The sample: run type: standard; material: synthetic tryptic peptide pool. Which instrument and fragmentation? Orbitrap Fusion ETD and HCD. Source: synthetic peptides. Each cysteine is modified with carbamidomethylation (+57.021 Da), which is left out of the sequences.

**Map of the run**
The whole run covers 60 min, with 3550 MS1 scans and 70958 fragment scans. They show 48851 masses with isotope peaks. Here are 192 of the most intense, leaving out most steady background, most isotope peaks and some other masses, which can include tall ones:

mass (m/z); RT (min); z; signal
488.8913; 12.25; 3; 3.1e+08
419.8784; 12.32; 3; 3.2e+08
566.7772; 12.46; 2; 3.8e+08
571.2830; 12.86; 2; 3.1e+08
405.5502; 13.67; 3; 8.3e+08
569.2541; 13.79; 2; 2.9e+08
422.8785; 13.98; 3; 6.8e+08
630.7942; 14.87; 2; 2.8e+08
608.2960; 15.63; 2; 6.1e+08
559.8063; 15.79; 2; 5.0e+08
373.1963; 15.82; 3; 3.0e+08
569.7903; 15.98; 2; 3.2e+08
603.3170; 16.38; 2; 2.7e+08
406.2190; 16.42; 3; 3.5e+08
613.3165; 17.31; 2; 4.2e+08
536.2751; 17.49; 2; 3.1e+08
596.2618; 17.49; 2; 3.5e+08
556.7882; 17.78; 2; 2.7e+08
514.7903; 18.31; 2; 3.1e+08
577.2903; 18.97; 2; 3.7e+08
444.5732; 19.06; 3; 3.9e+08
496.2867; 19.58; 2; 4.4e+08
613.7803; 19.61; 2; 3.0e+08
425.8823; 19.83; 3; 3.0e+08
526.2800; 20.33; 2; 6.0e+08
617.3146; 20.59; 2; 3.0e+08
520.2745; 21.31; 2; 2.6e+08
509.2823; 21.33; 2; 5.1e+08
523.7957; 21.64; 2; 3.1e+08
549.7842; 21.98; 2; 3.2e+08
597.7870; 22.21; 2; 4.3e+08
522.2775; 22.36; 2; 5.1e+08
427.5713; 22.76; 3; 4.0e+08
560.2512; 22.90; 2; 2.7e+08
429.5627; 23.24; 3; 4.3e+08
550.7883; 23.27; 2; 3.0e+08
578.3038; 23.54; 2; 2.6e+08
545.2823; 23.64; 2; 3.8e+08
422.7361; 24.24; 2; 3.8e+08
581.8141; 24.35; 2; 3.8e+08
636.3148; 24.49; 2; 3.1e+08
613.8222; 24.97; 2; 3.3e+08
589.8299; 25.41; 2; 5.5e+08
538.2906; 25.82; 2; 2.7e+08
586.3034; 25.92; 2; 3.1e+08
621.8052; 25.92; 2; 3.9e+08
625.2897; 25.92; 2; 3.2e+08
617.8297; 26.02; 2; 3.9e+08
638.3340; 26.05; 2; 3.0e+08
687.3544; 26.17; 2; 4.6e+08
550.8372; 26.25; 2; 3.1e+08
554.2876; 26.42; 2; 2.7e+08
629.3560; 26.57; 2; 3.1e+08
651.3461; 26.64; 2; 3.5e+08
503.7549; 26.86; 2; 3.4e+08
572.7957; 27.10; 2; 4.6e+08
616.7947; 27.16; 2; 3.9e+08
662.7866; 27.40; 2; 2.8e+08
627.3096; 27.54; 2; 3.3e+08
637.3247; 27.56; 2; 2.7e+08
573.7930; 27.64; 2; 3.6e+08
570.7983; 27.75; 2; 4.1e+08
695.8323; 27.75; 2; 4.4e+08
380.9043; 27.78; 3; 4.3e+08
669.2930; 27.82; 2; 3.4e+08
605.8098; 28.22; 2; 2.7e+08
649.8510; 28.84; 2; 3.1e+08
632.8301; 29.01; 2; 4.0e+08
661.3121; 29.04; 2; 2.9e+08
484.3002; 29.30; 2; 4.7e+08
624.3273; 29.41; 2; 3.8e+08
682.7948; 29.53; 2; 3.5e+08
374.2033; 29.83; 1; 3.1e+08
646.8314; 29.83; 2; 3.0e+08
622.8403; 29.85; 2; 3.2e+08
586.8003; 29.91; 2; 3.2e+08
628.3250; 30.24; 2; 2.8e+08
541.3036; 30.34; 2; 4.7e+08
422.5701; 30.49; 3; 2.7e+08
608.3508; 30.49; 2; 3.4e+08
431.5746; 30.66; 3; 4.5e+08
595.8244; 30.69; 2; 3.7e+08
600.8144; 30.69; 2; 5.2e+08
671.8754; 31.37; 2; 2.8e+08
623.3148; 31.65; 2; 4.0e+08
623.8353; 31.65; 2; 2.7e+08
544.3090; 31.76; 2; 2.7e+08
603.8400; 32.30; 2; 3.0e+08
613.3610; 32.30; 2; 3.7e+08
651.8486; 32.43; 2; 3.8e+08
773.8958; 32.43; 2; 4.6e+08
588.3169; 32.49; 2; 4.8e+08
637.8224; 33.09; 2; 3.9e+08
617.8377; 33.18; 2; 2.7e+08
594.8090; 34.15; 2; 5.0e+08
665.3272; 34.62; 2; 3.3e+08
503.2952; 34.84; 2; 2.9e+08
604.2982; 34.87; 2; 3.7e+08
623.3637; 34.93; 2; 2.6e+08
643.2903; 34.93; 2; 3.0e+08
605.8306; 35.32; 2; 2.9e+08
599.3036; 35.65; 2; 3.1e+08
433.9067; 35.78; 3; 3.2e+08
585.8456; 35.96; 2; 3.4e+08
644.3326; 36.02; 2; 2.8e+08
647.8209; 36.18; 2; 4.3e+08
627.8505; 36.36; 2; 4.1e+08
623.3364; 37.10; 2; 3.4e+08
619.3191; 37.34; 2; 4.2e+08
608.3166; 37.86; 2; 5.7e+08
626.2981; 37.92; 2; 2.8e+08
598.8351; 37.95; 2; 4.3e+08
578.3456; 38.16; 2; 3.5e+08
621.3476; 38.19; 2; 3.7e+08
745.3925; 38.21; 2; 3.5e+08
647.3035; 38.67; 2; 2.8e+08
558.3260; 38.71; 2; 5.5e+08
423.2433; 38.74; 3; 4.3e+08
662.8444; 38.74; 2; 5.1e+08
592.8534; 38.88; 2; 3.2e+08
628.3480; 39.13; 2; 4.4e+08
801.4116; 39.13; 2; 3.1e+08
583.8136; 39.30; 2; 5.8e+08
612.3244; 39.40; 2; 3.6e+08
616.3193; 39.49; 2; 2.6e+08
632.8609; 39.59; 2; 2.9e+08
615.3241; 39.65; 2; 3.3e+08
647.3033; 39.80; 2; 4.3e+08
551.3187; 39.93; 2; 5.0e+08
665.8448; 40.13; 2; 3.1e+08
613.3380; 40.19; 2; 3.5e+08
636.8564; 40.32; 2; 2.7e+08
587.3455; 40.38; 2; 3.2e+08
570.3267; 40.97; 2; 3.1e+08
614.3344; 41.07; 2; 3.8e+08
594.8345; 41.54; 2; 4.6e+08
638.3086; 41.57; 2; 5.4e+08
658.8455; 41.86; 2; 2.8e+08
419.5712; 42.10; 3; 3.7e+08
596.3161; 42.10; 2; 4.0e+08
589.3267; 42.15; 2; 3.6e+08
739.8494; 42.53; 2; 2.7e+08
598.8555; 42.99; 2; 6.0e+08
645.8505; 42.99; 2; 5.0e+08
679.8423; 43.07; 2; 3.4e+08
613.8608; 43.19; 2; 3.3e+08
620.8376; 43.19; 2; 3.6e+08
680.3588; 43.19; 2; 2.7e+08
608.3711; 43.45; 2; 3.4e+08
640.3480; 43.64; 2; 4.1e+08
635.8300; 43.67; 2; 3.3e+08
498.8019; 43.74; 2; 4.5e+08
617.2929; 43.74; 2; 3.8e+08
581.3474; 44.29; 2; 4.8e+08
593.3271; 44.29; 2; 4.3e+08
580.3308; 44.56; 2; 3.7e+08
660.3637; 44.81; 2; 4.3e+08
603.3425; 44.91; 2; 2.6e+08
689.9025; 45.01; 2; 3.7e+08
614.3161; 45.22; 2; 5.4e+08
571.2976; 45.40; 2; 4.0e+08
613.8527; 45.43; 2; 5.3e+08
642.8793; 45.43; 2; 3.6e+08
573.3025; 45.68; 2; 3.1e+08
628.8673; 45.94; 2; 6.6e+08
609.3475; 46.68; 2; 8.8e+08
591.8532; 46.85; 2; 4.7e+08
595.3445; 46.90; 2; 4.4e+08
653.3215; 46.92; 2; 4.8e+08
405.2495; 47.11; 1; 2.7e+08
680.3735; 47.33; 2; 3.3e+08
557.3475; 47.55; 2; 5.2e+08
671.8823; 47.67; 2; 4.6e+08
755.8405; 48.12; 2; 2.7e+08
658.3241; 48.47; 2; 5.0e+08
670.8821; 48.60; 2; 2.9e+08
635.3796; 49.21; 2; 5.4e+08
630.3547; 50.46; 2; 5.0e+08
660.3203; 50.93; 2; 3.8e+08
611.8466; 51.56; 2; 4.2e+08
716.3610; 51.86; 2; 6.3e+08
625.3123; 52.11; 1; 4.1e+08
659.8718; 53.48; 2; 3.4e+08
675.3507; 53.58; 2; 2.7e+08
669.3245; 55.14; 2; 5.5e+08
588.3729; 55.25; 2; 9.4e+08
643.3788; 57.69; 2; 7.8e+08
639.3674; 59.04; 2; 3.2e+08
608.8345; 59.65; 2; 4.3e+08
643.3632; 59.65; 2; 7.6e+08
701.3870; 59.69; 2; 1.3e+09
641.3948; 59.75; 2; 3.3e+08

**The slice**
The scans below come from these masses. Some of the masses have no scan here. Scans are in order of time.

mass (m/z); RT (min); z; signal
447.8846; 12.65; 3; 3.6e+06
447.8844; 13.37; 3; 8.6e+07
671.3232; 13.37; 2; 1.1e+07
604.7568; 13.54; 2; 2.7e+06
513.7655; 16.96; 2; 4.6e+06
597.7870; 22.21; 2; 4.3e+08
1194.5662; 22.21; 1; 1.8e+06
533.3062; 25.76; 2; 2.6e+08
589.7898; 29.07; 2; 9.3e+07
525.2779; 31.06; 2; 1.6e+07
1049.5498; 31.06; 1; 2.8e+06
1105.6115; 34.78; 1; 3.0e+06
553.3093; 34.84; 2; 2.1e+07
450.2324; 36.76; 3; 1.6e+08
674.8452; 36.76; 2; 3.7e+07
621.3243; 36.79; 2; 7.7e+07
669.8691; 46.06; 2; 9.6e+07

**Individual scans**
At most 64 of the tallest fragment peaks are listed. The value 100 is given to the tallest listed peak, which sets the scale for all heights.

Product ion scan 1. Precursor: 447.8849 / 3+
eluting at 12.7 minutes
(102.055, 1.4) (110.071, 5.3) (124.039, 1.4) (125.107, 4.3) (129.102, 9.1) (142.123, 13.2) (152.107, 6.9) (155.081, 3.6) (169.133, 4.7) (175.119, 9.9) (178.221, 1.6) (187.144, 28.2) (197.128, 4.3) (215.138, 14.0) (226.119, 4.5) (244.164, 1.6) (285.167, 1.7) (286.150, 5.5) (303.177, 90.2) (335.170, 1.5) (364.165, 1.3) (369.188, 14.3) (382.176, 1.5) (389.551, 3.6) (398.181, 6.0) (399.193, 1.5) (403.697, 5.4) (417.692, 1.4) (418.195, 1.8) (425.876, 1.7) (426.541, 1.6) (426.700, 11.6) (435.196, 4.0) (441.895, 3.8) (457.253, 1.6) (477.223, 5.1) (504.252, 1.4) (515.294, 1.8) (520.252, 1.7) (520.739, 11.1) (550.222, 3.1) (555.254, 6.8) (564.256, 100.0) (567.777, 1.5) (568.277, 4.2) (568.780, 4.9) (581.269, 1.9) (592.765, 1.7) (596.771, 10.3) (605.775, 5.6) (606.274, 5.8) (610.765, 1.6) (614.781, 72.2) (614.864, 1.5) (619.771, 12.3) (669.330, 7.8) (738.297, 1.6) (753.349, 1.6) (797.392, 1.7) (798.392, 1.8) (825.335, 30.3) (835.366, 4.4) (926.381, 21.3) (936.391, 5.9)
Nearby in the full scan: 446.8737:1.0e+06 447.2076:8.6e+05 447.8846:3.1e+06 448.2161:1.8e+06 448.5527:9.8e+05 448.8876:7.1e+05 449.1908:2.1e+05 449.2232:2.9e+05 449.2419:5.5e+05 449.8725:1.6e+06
Explained peaks: 175.119 = y1 +R; 303.177 = y2 +Q; 581.269 = y4 +YD; 369.188 = y5^2+ +R; 426.700 = y6^2+ +D; 477.223 = y7^2+ +T; 520.739 = y8^2+ +S; 564.256 = y9^2+ +S; 614.781 = y10^2+ +T; 215.138 = b2 +LT; 285.167 = y2-H2O; 286.150 = y2-NH3; 835.366 = y6-NH3; 417.692 = y6-H2O^2+; 555.254 = y9-H2O^2+; 605.775 = y10-H2O^2+; 606.274 = y10-NH3^2+; 197.128 = b2-H2O; 187.144 = a2; 435.196 = int(DRY); 550.222 = int(DRYD)
Sequence: LTSSTDRYDQR
Match confidence: 99%
Could also be: n/a

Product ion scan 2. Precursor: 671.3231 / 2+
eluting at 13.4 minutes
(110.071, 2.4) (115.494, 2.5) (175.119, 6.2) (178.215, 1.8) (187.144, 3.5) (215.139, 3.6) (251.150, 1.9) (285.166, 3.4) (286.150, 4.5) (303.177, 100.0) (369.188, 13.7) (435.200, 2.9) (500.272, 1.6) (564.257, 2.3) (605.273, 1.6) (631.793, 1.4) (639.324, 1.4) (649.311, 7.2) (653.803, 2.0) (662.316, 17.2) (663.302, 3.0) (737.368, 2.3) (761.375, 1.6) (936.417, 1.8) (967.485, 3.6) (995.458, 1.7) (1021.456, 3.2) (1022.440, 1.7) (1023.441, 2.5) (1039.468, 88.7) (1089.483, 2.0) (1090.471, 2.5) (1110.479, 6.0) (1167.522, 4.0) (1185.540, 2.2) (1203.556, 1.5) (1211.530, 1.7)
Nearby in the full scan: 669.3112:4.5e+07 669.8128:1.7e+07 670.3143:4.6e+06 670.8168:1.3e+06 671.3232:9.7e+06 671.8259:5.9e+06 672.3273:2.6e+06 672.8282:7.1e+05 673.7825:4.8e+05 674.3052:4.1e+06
The same neutral mass as scan 1, at another charge. Shared peaks include scan 1's b2, y1, y2, y5^2+ and y9^2+.
Explained peaks: 175.119 = y1 +R; 303.177 = y2 +Q; 737.368 = y5 +RYD; 369.188 = y5^2+; 564.257 = y9^2+; 215.139 = b2 +LT; 605.273 = b6; 761.375 = b7 +R; 1039.468 = b9 +YD; 1167.522 = b10 +Q; 285.166 = y2-H2O; 286.150 = y2-NH3; 936.417 = y7-NH3; 1023.441 = y8-NH3; 1110.479 = y9-NH3; 1211.530 = y10-NH3; 1021.456 = b9-H2O; 1022.440 = b9-NH3; 187.144 = a2; 662.316 = prec-H2O^2+; 435.200 = int(DRY)
Sequence: LTSSTDRYDQR
Match confidence: 99%
Could also be: n/a

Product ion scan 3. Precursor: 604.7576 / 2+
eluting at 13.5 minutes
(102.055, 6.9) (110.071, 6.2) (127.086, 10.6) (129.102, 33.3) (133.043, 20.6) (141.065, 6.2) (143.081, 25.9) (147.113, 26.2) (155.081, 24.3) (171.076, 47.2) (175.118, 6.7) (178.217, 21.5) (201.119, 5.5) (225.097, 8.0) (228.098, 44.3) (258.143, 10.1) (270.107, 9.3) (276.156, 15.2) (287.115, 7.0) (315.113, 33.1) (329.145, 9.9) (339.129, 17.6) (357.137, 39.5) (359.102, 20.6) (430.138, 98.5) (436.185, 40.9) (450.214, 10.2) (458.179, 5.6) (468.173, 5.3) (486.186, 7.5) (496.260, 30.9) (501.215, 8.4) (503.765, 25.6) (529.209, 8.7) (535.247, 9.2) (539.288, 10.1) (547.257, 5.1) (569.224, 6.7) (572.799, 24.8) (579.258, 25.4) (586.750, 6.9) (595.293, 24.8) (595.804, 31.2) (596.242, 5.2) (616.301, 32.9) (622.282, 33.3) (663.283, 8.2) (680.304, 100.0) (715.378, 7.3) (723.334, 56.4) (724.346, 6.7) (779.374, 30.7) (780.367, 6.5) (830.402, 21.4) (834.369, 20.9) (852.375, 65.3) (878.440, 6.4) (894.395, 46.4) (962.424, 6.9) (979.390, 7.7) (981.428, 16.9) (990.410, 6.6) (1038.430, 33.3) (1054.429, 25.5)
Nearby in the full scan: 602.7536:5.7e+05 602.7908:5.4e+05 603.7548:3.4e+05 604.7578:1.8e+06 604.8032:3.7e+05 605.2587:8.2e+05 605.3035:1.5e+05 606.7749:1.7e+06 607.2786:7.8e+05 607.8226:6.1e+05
Explained peaks: 147.113 = y1 +K; 276.156 = y2 +E; 436.185 = y3 +C; 535.247 = y4 +V; 622.282 = y5 +S; 723.334 = y6 +T; 852.375 = y7 +E; 981.428 = y8 +E; 1038.430 = y9 +G; 171.076 = b2 +(+26.02)-SG; 228.098 = b3 +G; 357.137 = b4 +E; 486.186 = b5 +E; 129.102 = y1-H2O; 258.143 = y2-H2O; 834.369 = y7-H2O; 339.129 = b4-H2O; 468.173 = b5-H2O; 569.224 = b6-H2O; 143.081 = a2; 329.145 = a4; 596.242 = prec-NH3^2+; 102.055 = imm. E; 133.043 = imm. C(cam); 724.346 = y6 M+1
Sequence: (+26.02)-SGGEETSVCEK
Match confidence: 85%
Could also be: n/a

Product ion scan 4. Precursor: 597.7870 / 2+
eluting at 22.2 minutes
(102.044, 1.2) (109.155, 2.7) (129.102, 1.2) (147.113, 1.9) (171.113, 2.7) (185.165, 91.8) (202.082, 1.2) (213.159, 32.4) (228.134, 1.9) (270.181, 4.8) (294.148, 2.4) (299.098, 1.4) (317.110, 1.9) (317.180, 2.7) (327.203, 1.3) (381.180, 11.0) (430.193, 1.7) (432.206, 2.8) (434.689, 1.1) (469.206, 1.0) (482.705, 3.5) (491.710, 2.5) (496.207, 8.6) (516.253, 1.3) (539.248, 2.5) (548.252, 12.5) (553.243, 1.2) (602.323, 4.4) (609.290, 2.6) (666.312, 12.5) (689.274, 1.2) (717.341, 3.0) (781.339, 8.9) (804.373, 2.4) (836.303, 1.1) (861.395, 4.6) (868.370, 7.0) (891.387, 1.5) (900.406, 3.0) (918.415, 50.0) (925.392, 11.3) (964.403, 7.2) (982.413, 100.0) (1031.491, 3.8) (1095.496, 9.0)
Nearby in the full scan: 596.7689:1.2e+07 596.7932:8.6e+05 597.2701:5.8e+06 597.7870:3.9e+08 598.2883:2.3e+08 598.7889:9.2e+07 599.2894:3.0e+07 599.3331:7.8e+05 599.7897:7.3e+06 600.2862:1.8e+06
Explained peaks: 147.113 = y1 +K; 294.148 = y2 +M(+15.99); 381.180 = y3 +S; 496.207 = y4 +D; 609.290 = y5 +L; 666.312 = y6 +G; 781.339 = y7 +D; 868.370 = y8 +S; 434.689 = y8^2+; 925.392 = y9 +G; 982.413 = y10 +G; 491.710 = y10^2+; 1095.496 = y11 +L; 548.252 = y11^2+; 213.159 = b2 +VL; 270.181 = b3 +G; 327.203 = b4 +G; 129.102 = y1-H2O; 317.180 = y3-CH4SO; 432.206 = y4-CH4SO; 717.341 = y7-CH4SO; 804.373 = y8-CH4SO; 861.395 = y9-CH4SO; 918.415 = y10-CH4SO; 964.403 = y10-H2O; 482.705 = y10-H2O^2+; 1031.491 = y11-CH4SO; 516.253 = y11-CH4SO^2+; 539.248 = y11-H2O^2+; 185.165 = a2; 171.113 = int(LG); 202.082 = int(GGS); 228.134 = int(LGG); 317.110 = int(GGSD)
Sequence: VLGGSDGLDSM(+15.99)K
Match confidence: 99%
Could also be: n/a

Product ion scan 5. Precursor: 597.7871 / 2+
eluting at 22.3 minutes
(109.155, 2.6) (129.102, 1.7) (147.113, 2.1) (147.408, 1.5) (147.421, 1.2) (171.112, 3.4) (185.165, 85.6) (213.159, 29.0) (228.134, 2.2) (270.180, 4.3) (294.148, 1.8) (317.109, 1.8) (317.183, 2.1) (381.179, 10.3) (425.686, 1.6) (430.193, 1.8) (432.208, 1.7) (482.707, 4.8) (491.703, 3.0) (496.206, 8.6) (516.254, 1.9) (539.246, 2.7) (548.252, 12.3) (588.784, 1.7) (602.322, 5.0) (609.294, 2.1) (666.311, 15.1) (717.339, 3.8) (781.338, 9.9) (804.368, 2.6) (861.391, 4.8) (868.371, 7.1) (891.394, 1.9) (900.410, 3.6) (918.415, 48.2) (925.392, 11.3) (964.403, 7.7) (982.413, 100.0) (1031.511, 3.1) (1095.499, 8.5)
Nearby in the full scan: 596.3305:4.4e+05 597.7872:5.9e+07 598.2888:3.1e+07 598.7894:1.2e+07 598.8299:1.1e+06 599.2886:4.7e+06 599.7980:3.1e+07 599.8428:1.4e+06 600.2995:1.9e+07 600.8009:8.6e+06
The same precursor as scan 4 and at about the same time. Recurring here: that scan's y5, y6, y7, y8, y9, y10, y11 and y11^2+.
Explained peaks: 147.113 = y1 +K; 294.148 = y2 +M(+15.99); 381.179 = y3 +S; 496.206 = y4 +D; 609.294 = y5 +L; 666.311 = y6 +G; 781.338 = y7 +D; 868.371 = y8 +S; 925.392 = y9 +G; 982.413 = y10 +G; 1095.499 = y11 +L; 548.252 = y11^2+; 213.159 = b2 +VL; 270.180 = b3 +G; 129.102 = y1-H2O; 317.183 = y3-CH4SO; 432.208 = y4-CH4SO; 602.322 = y6-CH4SO; 717.339 = y7-CH4SO; 804.368 = y8-CH4SO; 425.686 = y8-H2O^2+; 861.391 = y9-CH4SO; 918.415 = y10-CH4SO; 964.403 = y10-H2O; 482.707 = y10-H2O^2+; 1031.511 = y11-CH4SO; 516.254 = y11-CH4SO^2+; 539.246 = y11-H2O^2+; 185.165 = a2; 588.784 = prec-H2O^2+; 171.112 = int(LG); 228.134 = int(LGG); 317.109 = int(GGSD)
Sequence: VLGGSDGLDSM(+15.99)K
Match confidence: 99%
Could also be: n/a

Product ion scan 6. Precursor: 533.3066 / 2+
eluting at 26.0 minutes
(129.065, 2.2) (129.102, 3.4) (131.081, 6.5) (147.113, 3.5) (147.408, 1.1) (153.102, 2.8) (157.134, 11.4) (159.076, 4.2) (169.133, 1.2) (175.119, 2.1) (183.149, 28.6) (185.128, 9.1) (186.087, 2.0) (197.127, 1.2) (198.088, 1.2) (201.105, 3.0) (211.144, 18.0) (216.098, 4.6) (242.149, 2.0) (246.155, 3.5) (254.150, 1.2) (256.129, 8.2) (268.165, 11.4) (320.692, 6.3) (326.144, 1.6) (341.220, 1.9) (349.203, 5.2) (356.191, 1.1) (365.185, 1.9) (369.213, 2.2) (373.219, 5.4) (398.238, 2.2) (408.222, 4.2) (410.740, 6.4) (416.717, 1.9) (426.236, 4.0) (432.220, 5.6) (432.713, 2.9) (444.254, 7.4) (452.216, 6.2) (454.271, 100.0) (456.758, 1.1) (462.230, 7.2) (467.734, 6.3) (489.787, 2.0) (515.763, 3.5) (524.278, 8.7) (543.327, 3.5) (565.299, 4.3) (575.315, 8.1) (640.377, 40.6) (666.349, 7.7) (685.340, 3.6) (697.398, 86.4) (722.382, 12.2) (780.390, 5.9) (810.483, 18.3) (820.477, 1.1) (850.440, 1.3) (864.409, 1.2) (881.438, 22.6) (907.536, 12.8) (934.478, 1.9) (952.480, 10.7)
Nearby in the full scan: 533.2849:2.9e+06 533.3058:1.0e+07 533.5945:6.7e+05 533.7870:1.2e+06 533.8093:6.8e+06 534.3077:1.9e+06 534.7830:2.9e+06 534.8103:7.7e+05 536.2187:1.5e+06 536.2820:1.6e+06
Explained peaks: 175.119 = y1 +R; 373.219 = y3 +PT; 444.254 = y4 +A; 543.327 = y5 +V; 640.377 = y6 +P; 320.692 = y6^2+; 697.398 = y7 +G; 349.203 = y7^2+; 810.483 = y8 +L; 907.536 = y9 +P; 454.271 = y9^2+; 489.787 = y10^2+ +A; 159.076 = b2 +SA; 256.129 = b3 +P; 369.213 = b4 +L; 426.236 = b5 +G; 356.191 = y3-NH3; 408.222 = b5-H2O; 131.081 = a2; 341.220 = a4; 398.238 = a5; 169.133 = int(PV-CO); 183.149 = int(PL-CO); 197.127 = int(PV); 211.144 = int(PL); 254.150 = int(GPV); 268.165 = int(PLG)
Sequence: SAPLGPVAPTR
Match confidence: 99%
Could also be: n/a

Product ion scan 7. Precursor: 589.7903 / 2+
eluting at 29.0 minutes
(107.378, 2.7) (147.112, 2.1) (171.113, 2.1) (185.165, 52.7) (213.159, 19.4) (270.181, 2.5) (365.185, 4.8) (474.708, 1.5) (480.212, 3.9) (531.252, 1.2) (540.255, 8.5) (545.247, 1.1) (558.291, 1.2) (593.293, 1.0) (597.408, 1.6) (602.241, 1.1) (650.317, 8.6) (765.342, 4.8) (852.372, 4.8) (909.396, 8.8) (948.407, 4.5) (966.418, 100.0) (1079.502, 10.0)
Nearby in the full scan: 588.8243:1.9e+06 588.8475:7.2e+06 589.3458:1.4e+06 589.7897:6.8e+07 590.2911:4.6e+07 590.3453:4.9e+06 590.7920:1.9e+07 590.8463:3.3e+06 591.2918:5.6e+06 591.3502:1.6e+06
Compared with scan 4, the neutral mass is about 15.99 Da lighter. The peaks in common include that scan's b2, b3 and y1. Shifted by that mass: that scan's y3 to 365.185, y4 to 480.212, y5 to 593.293, y6 to 650.317, y7 to 765.342.
Explained peaks: 147.112 = y1 +K; 365.185 = y3 +SM; 480.212 = y4 +D; 593.293 = y5 +L; 650.317 = y6 +G; 765.342 = y7 +D; 852.372 = y8 +S; 909.396 = y9 +G; 966.418 = y10 +G; 1079.502 = y11 +L; 540.255 = y11^2+; 213.159 = b2 +VL; 270.181 = b3 +G; 948.407 = y10-H2O; 474.708 = y10-H2O^2+; 531.252 = y11-H2O^2+; 185.165 = a2; 171.113 = int(LG)
Sequence: VLGGSDGLDSMK
Match confidence: 99%
Could also be: n/a

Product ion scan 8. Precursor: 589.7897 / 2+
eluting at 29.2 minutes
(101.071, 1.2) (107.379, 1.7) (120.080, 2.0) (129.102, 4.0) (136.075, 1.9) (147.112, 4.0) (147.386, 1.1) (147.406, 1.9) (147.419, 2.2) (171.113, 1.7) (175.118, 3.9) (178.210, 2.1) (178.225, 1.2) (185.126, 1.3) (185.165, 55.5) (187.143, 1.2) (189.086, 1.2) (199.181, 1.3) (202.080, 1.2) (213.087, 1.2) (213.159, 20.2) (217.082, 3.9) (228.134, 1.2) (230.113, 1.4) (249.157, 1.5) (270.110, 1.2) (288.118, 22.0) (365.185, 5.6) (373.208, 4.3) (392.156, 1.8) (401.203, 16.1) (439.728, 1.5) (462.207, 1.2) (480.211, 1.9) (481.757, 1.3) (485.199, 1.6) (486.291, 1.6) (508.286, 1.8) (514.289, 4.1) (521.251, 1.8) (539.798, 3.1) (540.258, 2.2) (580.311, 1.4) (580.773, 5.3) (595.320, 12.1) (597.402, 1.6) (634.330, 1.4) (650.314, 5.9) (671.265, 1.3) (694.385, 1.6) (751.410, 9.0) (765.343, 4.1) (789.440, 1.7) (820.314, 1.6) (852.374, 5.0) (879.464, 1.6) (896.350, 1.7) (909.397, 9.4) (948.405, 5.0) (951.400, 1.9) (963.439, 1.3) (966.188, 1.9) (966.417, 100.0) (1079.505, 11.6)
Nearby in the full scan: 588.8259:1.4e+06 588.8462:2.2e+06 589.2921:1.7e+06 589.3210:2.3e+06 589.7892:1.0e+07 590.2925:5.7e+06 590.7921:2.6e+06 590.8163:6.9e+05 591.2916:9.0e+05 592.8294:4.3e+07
Same precursor as scan 7 and at about the same time. Recurring here: that scan's y4, y6, y7, y8, y9, y10, y11 and y11^2+.
Explained peaks: 147.112 = y1 +K; 365.185 = y3 +SM; 480.211 = y4 +D; 650.314 = y6 +GL; 765.343 = y7 +D; 852.374 = y8 +S; 909.397 = y9 +G; 966.417 = y10 +G; 1079.505 = y11 +L; 540.258 = y11^2+; 213.159 = b2 +VL; 129.102 = y1-H2O; 462.207 = y4-H2O; 948.405 = y10-H2O; 185.165 = a2; 171.113 = int(LG); 202.080 = int(GGS); 228.134 = int(LGG)
Sequence: VLGGSDGLDSMK
Match confidence: 99%
Could also be: n/a

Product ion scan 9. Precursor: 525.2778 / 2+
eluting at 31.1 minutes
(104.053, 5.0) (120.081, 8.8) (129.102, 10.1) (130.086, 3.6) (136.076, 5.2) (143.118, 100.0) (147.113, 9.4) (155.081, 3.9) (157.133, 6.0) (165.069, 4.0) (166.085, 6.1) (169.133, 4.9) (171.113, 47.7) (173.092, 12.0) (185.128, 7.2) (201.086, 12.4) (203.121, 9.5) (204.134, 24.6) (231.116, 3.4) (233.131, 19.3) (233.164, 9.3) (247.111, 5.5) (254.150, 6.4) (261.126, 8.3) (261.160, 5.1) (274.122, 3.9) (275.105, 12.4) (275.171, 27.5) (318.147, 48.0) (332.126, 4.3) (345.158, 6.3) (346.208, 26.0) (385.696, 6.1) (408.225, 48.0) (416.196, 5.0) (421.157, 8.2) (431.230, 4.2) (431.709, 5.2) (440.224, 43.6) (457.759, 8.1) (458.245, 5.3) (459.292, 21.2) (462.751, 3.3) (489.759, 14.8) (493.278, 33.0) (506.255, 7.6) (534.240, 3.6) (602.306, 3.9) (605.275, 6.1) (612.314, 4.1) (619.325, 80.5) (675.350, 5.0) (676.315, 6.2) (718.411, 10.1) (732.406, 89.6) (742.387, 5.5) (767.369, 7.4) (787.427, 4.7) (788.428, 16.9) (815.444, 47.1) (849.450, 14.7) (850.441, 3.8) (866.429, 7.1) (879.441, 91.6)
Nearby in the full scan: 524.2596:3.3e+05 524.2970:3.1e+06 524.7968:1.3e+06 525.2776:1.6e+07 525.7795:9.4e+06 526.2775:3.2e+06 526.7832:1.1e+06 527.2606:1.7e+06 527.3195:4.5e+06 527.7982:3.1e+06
Explained peaks: 147.113 = y1 +K; 204.134 = y2 +G; 275.171 = y3 +A; 346.208 = y4 +A; 459.292 = y5 +L; 619.325 = y6 +C; 732.406 = y7 +L; 879.441 = y8 +M(+15.99); 440.224 = y8^2+; 489.759 = y9^2+ +V; 171.113 = b2 +AV; 318.147 = b3 +M(+15.99); 431.230 = b4 +L; 129.102 = y1-H2O; 130.086 = y1-NH3; 815.444 = y8-CH4SO; 408.225 = y8-CH4SO^2+; 431.709 = y8-NH3^2+; 457.759 = y9-CH4SO^2+; 254.150 = b3-CH4SO; 143.118 = a2; 493.278 = prec-CH4SO^2+; 157.133 = int(LA-CO); 185.128 = int(LA); 233.131 = int(M(+15.99)L-CO); 247.111 = int(VM(+15.99)); 261.126 = int(M(+15.99)L); 274.122 = int(LC); 345.158 = int(CLA); 416.196 = int(CLAA); 421.157 = int(M(+15.99)LC); 458.245 = int(LCLA); 534.240 = int(M(+15.99)LCL); 104.053 = imm. M
Sequence: AVM(+15.99)LCLAAGK
Match confidence: 99%
Could also be: n/a

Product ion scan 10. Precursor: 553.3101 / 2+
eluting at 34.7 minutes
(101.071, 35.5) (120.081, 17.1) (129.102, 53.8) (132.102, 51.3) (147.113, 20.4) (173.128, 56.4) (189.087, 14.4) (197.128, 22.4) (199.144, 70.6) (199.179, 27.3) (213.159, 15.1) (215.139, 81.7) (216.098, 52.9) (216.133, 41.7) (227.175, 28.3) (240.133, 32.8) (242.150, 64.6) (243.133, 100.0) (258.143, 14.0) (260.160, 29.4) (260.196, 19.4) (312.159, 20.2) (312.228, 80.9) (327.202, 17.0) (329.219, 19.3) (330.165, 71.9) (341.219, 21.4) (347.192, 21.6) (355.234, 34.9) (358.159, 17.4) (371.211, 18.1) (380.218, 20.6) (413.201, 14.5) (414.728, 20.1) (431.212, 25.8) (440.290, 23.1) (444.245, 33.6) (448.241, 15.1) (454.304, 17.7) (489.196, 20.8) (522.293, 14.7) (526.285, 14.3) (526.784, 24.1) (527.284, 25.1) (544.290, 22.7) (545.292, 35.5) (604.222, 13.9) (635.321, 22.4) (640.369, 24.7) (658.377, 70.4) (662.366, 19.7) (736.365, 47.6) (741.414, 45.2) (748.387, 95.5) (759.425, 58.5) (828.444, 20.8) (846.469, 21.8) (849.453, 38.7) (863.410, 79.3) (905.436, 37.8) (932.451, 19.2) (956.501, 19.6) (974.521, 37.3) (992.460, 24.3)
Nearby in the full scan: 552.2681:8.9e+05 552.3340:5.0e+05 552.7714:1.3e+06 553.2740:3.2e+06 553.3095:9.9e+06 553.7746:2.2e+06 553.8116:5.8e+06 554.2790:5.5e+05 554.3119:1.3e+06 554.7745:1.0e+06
Explained peaks: 132.102 = y1 +L; 260.160 = y2 +Q; 347.192 = y3 +S; 448.241 = y4 +T; 662.366 = y6 +TL; 216.133 = b2 +SK; 329.219 = b3 +I; 444.245 = b4 +D; 545.292 = b5 +T; 658.377 = b6 +L; 759.425 = b7 +T; 380.218 = b7^2+; 974.521 = b9 +SQ; 242.150 = y2-H2O; 243.133 = y2-NH3; 330.165 = y3-NH3; 431.212 = y4-NH3; 527.284 = b5-H2O; 640.369 = b6-H2O; 741.414 = b7-H2O; 371.211 = b7-H2O^2+; 828.444 = b8-H2O; 414.728 = b8-H2O^2+; 956.501 = b9-H2O; 101.071 = imm. Q
Sequence: SKIDTLTSQL
Match confidence: 99%
Could also be: n/a

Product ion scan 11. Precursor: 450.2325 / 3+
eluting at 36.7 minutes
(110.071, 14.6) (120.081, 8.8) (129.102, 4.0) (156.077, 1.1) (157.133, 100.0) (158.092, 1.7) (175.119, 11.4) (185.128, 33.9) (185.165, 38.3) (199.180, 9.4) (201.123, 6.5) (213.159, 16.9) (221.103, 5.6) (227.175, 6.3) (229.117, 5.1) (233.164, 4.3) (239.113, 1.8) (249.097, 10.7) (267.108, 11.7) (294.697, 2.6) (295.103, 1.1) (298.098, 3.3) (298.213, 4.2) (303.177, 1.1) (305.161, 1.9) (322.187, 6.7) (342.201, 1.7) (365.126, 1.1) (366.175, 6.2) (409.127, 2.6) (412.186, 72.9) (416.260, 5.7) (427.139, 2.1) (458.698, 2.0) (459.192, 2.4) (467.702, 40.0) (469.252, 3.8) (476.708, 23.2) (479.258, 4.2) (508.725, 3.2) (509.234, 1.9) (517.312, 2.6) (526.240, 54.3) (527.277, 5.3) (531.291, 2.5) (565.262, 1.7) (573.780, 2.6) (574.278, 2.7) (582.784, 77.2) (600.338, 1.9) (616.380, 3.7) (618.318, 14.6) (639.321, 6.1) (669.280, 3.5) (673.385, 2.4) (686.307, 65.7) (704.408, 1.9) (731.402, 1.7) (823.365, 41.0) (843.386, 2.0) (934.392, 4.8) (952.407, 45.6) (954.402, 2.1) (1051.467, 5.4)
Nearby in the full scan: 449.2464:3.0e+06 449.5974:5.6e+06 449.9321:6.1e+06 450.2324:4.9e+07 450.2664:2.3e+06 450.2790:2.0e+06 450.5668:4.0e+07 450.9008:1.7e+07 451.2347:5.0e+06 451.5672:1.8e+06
Explained peaks: 175.119 = y1 +R; 322.187 = y2 +F; 469.252 = y3 +F; 686.307 = y5 +CG; 823.365 = y6 +H; 412.186 = y6^2+; 952.407 = y7 +E; 476.708 = y7^2+; 1051.467 = y8 +V; 526.240 = y8^2+; 582.784 = y9^2+ +L; 639.321 = y10^2+ +L; 185.128 = b2 +AL; 298.213 = b3 +L; 158.092 = y1-NH3; 305.161 = y2-NH3; 669.280 = y5-NH3; 934.392 = y7-H2O; 467.702 = y7-H2O^2+; 573.780 = y9-H2O^2+; 157.133 = a2; 185.165 = int(LV-CO); 199.180 = int(LL-CO); 201.123 = int(VE-CO); 213.159 = int(LV); 227.175 = int(LL); 229.117 = int(VE); 239.113 = int(EH-CO); 249.097 = int(EH-H2O); 267.108 = int(EH); 298.098 = int(HC); 342.201 = int(LVE); 365.126 = int(CGF); 366.175 = int(VEH); 409.127 = int(EHC-H2O); 427.139 = int(EHC); 479.258 = int(LVEH); 110.071 = imm. H; 120.081 = imm. F; 574.278 = y9-H2O^2+ M+1
Sequence: ALLVEHCGFFR
Match confidence: 99%
Could also be: n/a
Looks chimeric with: FIKQVLSDLQR (3+, m/z 449.60): 303.177 = y2; 416.260 = y3; 517.312 = b4; 531.291 = y4; 616.380 = b5; 618.318 = y5; 731.402 = y6

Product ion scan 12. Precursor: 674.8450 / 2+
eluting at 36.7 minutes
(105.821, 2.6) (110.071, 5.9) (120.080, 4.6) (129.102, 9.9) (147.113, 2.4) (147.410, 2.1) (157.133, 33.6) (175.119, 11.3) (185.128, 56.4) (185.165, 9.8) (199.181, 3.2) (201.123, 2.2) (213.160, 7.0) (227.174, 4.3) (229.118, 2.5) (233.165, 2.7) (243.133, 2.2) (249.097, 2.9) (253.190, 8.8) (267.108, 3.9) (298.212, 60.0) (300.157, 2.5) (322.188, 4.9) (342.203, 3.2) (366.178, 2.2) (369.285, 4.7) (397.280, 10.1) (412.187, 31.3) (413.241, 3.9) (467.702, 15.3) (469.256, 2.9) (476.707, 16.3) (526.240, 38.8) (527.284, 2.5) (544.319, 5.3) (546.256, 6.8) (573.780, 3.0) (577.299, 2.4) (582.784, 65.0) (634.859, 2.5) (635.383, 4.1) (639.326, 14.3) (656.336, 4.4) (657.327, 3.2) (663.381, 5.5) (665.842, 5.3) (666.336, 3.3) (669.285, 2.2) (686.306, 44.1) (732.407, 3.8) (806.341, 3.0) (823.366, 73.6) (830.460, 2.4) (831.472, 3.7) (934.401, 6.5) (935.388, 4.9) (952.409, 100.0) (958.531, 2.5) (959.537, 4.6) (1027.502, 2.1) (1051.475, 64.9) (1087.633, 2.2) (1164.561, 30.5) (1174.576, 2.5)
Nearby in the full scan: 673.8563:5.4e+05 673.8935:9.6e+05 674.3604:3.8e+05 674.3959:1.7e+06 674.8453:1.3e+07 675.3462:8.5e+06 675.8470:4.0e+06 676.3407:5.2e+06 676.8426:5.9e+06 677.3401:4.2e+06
The same neutral mass as scan 11, at another charge and at about the same time. Shared peaks include scan 11's y6, y6^2+, y7, y7^2+, y8, y8^2+, y9^2+ and y10^2+.
Explained peaks: 175.119 = y1 +R; 322.188 = y2 +F; 469.256 = y3 +F; 686.306 = y5 +CG; 823.366 = y6 +H; 412.187 = y6^2+; 952.409 = y7 +E; 476.707 = y7^2+; 1051.475 = y8 +V; 526.240 = y8^2+; 1164.561 = y9 +L; 582.784 = y9^2+; 639.326 = y10^2+ +L; 185.128 = b2 +AL; 298.212 = b3 +L; 397.280 = b4 +V; 663.381 = b6 +EH; 1027.502 = b9 +CGF; 1174.576 = b10 +F; 669.285 = y5-NH3; 806.341 = y6-NH3; 934.401 = y7-H2O; 935.388 = y7-NH3; 467.702 = y7-H2O^2+; 573.780 = y9-H2O^2+; 157.133 = a2; 369.285 = a4; 635.383 = a6; 665.842 = prec-H2O^2+; 666.336 = prec-NH3^2+; 185.165 = int(LV-CO); 199.181 = int(LL-CO); 201.123 = int(VE-CO); 213.160 = int(LV); 227.174 = int(LL); 229.118 = int(VE); 249.097 = int(EH-H2O); 267.108 = int(EH); 342.203 = int(LVE); 366.178 = int(VEH); 110.071 = imm. H; 120.080 = imm. F
Sequence: ALLVEHCGFFR
Match confidence: 99%
Could also be: n/a

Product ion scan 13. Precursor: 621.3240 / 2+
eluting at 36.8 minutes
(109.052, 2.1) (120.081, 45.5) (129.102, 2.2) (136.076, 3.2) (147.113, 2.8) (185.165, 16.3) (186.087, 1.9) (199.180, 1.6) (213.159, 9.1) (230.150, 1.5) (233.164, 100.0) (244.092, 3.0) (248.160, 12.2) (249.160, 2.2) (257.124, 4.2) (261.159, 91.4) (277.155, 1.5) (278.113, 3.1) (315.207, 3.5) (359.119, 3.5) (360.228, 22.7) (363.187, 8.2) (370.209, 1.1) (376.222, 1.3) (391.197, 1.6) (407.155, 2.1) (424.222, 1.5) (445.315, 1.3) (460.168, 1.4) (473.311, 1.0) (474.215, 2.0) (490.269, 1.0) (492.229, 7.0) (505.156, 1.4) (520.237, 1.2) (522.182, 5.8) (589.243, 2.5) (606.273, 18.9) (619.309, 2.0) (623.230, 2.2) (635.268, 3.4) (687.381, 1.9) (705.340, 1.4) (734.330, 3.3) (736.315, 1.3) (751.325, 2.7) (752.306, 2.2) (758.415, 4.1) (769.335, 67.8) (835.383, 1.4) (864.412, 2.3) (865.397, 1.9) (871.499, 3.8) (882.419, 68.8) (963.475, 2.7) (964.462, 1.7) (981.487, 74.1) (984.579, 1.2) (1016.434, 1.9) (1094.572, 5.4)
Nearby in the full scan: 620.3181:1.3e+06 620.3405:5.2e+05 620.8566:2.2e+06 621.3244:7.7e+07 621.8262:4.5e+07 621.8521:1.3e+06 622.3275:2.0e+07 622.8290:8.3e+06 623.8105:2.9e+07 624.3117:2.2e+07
Explained peaks: 147.113 = y1 +K; 248.160 = y2 +T; 363.187 = y3 +D; 492.229 = y4 +E; 606.273 = y5 +N; 769.335 = y6 +Y; 882.419 = y7 +I; 981.487 = y8 +V; 1094.572 = y9 +L; 261.159 = b2 +FL; 360.228 = b3 +V; 473.311 = b4 +I; 129.102 = y1-H2O; 230.150 = y2-H2O; 474.215 = y4-H2O; 589.243 = y5-NH3; 751.325 = y6-H2O; 752.306 = y6-NH3; 864.412 = y7-H2O; 865.397 = y7-NH3; 963.475 = y8-H2O; 964.462 = y8-NH3; 233.164 = a2; 445.315 = a4; 185.165 = int(LV-CO); 213.159 = int(LV); 244.092 = int(NE); 249.160 = int(IY-CO); 277.155 = int(IY); 278.113 = int(YN); 359.119 = int(NED); 376.222 = int(VIY); 391.197 = int(IYN); 407.155 = int(YNE); 460.168 = int(NEDT); 490.269 = int(VIYN); 520.237 = int(IYNE); 522.182 = int(YNED); 120.081 = imm. F; 136.076 = imm. Y
Sequence: FLVIYNEDTK
Match confidence: 99%
Could also be: n/a

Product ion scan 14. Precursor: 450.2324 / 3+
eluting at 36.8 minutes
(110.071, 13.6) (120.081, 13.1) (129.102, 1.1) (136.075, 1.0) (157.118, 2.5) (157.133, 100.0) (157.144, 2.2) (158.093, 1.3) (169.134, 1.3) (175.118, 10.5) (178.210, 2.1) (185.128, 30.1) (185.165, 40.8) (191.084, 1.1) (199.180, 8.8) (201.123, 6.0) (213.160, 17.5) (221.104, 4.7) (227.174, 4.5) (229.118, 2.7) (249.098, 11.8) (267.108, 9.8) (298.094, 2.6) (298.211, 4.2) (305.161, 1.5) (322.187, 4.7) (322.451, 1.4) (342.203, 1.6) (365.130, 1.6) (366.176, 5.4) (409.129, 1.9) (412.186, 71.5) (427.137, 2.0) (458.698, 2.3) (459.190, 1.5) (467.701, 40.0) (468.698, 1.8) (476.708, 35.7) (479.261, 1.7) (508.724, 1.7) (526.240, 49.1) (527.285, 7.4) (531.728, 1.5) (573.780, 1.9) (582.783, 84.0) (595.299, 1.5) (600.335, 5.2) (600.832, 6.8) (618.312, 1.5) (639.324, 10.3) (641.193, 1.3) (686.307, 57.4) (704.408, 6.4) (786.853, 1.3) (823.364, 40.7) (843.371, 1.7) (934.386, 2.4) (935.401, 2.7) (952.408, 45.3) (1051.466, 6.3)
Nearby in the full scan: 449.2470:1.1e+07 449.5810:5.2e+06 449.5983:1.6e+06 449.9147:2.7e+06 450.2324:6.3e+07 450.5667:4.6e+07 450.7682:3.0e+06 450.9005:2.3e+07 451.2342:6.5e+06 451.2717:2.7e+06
The same neutral mass as scan 12, at another charge and at about the same time. Shared peaks include that scan's y6, y6^2+, y7, y7^2+, y8, y8^2+, y9^2+ and y10^2+.
Explained peaks: 175.118 = y1 +R; 322.187 = y2 +F; 686.307 = y5 +CGF; 823.364 = y6 +H; 412.186 = y6^2+; 952.408 = y7 +E; 476.708 = y7^2+; 1051.466 = y8 +V; 526.240 = y8^2+; 582.783 = y9^2+ +L; 639.324 = y10^2+ +L; 185.128 = b2 +AL; 298.211 = b3 +L; 158.093 = y1-NH3; 305.161 = y2-NH3; 467.701 = y7-H2O^2+; 573.780 = y9-H2O^2+; 157.133 = a2; 185.165 = int(LV-CO); 199.180 = int(LL-CO); 201.123 = int(VE-CO); 213.160 = int(LV); 227.174 = int(LL); 229.118 = int(VE); 249.098 = int(EH-H2O); 267.108 = int(EH); 298.094 = int(HC); 342.203 = int(LVE); 365.130 = int(CGF); 366.176 = int(VEH); 409.129 = int(EHC-H2O); 427.137 = int(EHC); 479.261 = int(LVEH); 110.071 = imm. H; 120.081 = imm. F
Sequence: ALLVEHCGFFR
Match confidence: 99%
Could also be: n/a

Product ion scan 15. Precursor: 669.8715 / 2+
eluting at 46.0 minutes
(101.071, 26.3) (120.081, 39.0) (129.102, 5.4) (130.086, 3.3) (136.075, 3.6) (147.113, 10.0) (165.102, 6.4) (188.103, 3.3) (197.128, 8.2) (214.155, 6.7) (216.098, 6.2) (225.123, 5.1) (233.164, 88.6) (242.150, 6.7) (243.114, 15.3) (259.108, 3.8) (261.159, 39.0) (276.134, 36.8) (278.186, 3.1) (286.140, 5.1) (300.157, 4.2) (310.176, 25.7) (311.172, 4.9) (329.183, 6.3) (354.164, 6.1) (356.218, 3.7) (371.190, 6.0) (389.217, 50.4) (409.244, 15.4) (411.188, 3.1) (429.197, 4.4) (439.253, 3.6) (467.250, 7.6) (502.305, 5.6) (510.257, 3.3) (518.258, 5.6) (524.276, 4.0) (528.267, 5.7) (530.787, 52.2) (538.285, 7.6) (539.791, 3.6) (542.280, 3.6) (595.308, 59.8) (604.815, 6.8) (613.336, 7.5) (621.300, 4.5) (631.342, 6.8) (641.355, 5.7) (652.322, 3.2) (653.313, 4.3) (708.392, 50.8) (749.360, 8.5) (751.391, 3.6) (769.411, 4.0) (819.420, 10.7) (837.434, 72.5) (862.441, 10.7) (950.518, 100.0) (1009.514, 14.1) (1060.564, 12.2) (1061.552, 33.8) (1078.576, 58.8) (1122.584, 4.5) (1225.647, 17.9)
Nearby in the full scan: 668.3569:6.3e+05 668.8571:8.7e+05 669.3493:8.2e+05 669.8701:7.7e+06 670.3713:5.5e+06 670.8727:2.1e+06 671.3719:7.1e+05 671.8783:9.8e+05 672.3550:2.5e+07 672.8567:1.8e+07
Explained peaks: 147.113 = y1 +K; 310.176 = y2 +Y; 409.244 = y3 +V; 538.285 = y4 +E; 595.308 = y5 +G; 708.392 = y6 +I; 837.434 = y7 +E; 950.518 = y8 +L; 1078.576 = y9 +Q; 539.791 = y9^2+; 1225.647 = y10 +F; 261.159 = b2 +IF; 389.217 = b3 +Q; 502.305 = b4 +L; 631.342 = b5 +E; 129.102 = y1-H2O; 130.086 = y1-NH3; 819.420 = y7-H2O; 467.250 = y8-NH3^2+; 1060.564 = y9-H2O; 1061.552 = y9-NH3; 530.787 = y9-H2O^2+; 604.815 = y10-NH3^2+; 233.164 = a2; 214.155 = int(QL-CO); 242.150 = int(QL); 276.134 = int(FQ); 286.140 = int(GEV); 300.157 = int(EIG); 356.218 = int(LEI); 371.190 = int(QLE); 429.197 = int(EIGE); 518.258 = int(FQLE); 101.071 = imm. Q; 120.081 = imm. F; 136.075 = imm. Y
Sequence: IFQLEIGEVYK
Match confidence: 99%
Could also be: n/a

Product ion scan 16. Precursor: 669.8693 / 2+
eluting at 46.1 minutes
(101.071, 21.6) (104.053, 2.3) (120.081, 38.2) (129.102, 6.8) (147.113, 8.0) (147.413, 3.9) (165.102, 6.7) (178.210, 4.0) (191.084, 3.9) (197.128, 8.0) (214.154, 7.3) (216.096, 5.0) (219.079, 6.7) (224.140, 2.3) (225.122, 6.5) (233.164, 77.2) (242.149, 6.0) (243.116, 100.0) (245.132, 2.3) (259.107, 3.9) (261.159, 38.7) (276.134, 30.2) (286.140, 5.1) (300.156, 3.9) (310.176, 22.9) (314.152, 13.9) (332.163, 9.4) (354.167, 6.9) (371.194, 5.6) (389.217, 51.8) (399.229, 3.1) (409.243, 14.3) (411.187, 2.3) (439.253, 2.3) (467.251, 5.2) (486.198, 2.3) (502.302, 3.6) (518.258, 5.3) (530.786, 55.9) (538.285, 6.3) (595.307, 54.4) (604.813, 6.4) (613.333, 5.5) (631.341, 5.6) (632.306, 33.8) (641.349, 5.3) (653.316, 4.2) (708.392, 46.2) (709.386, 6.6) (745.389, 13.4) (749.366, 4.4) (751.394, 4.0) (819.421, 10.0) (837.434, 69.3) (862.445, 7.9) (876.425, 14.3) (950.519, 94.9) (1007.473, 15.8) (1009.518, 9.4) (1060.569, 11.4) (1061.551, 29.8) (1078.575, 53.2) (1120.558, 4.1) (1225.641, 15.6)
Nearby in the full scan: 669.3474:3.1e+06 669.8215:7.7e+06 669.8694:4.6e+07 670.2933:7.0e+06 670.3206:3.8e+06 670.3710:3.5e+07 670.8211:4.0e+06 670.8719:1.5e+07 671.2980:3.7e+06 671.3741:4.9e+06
The same precursor as scan 15 and at about the same time. Shared peaks include scan 15's y3, y4, y5, y6, y7, y8, y9 and y10.
Explained peaks: 147.113 = y1 +K; 310.176 = y2 +Y; 409.243 = y3 +V; 538.285 = y4 +E; 595.307 = y5 +G; 708.392 = y6 +I; 837.434 = y7 +E; 950.519 = y8 +L; 1078.575 = y9 +Q; 1225.641 = y10 +F; 261.159 = b2 +IF; 389.217 = b3 +Q; 502.302 = b4 +L; 631.341 = b5 +E; 129.102 = y1-H2O; 819.421 = y7-H2O; 467.251 = y8-NH3^2+; 1060.569 = y9-H2O; 1061.551 = y9-NH3; 530.786 = y9-H2O^2+; 604.813 = y10-NH3^2+; 233.164 = a2; 214.154 = int(QL-CO); 242.149 = int(QL); 276.134 = int(FQ); 286.140 = int(GEV); 300.156 = int(EIG); 371.194 = int(QLE); 399.229 = int(IGEV); 518.258 = int(FQLE); 101.071 = imm. Q; 120.081 = imm. F; 709.386 = y6 M+1
Sequence: IFQLEIGEVYK
Match confidence: 99%
Could also be: n/a
Looks chimeric with: MSIMMLPMEQK (2+, m/z 669.82): 219.079 = b2; 332.163 = b3; 632.306 = y5; 745.389 = y6; 876.425 = y7; 1007.473 = y8; 1120.558 = y9

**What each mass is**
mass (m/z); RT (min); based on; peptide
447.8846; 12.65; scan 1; LTSSTDRYDQR
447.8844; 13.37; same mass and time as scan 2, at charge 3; LTSSTDRYDQR
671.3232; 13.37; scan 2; LTSSTDRYDQR
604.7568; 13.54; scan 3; (+26.02)-SGGEETSVCEK
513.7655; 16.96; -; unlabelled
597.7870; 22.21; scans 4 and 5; VLGGSDGLDSM(+15.99)K
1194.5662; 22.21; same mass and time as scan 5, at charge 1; VLGGSDGLDSM(+15.99)K
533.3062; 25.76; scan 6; SAPLGPVAPTR
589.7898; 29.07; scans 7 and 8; VLGGSDGLDSMK
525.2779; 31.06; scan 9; AVM(+15.99)LCLAAGK
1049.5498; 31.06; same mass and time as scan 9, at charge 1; AVM(+15.99)LCLAAGK
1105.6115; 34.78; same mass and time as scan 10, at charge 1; SKIDTLTSQL
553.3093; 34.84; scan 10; SKIDTLTSQL
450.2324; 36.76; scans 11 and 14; ALLVEHCGFFR
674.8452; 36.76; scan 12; ALLVEHCGFFR
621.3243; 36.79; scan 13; FLVIYNEDTK
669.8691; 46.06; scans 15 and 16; IFQLEIGEVYK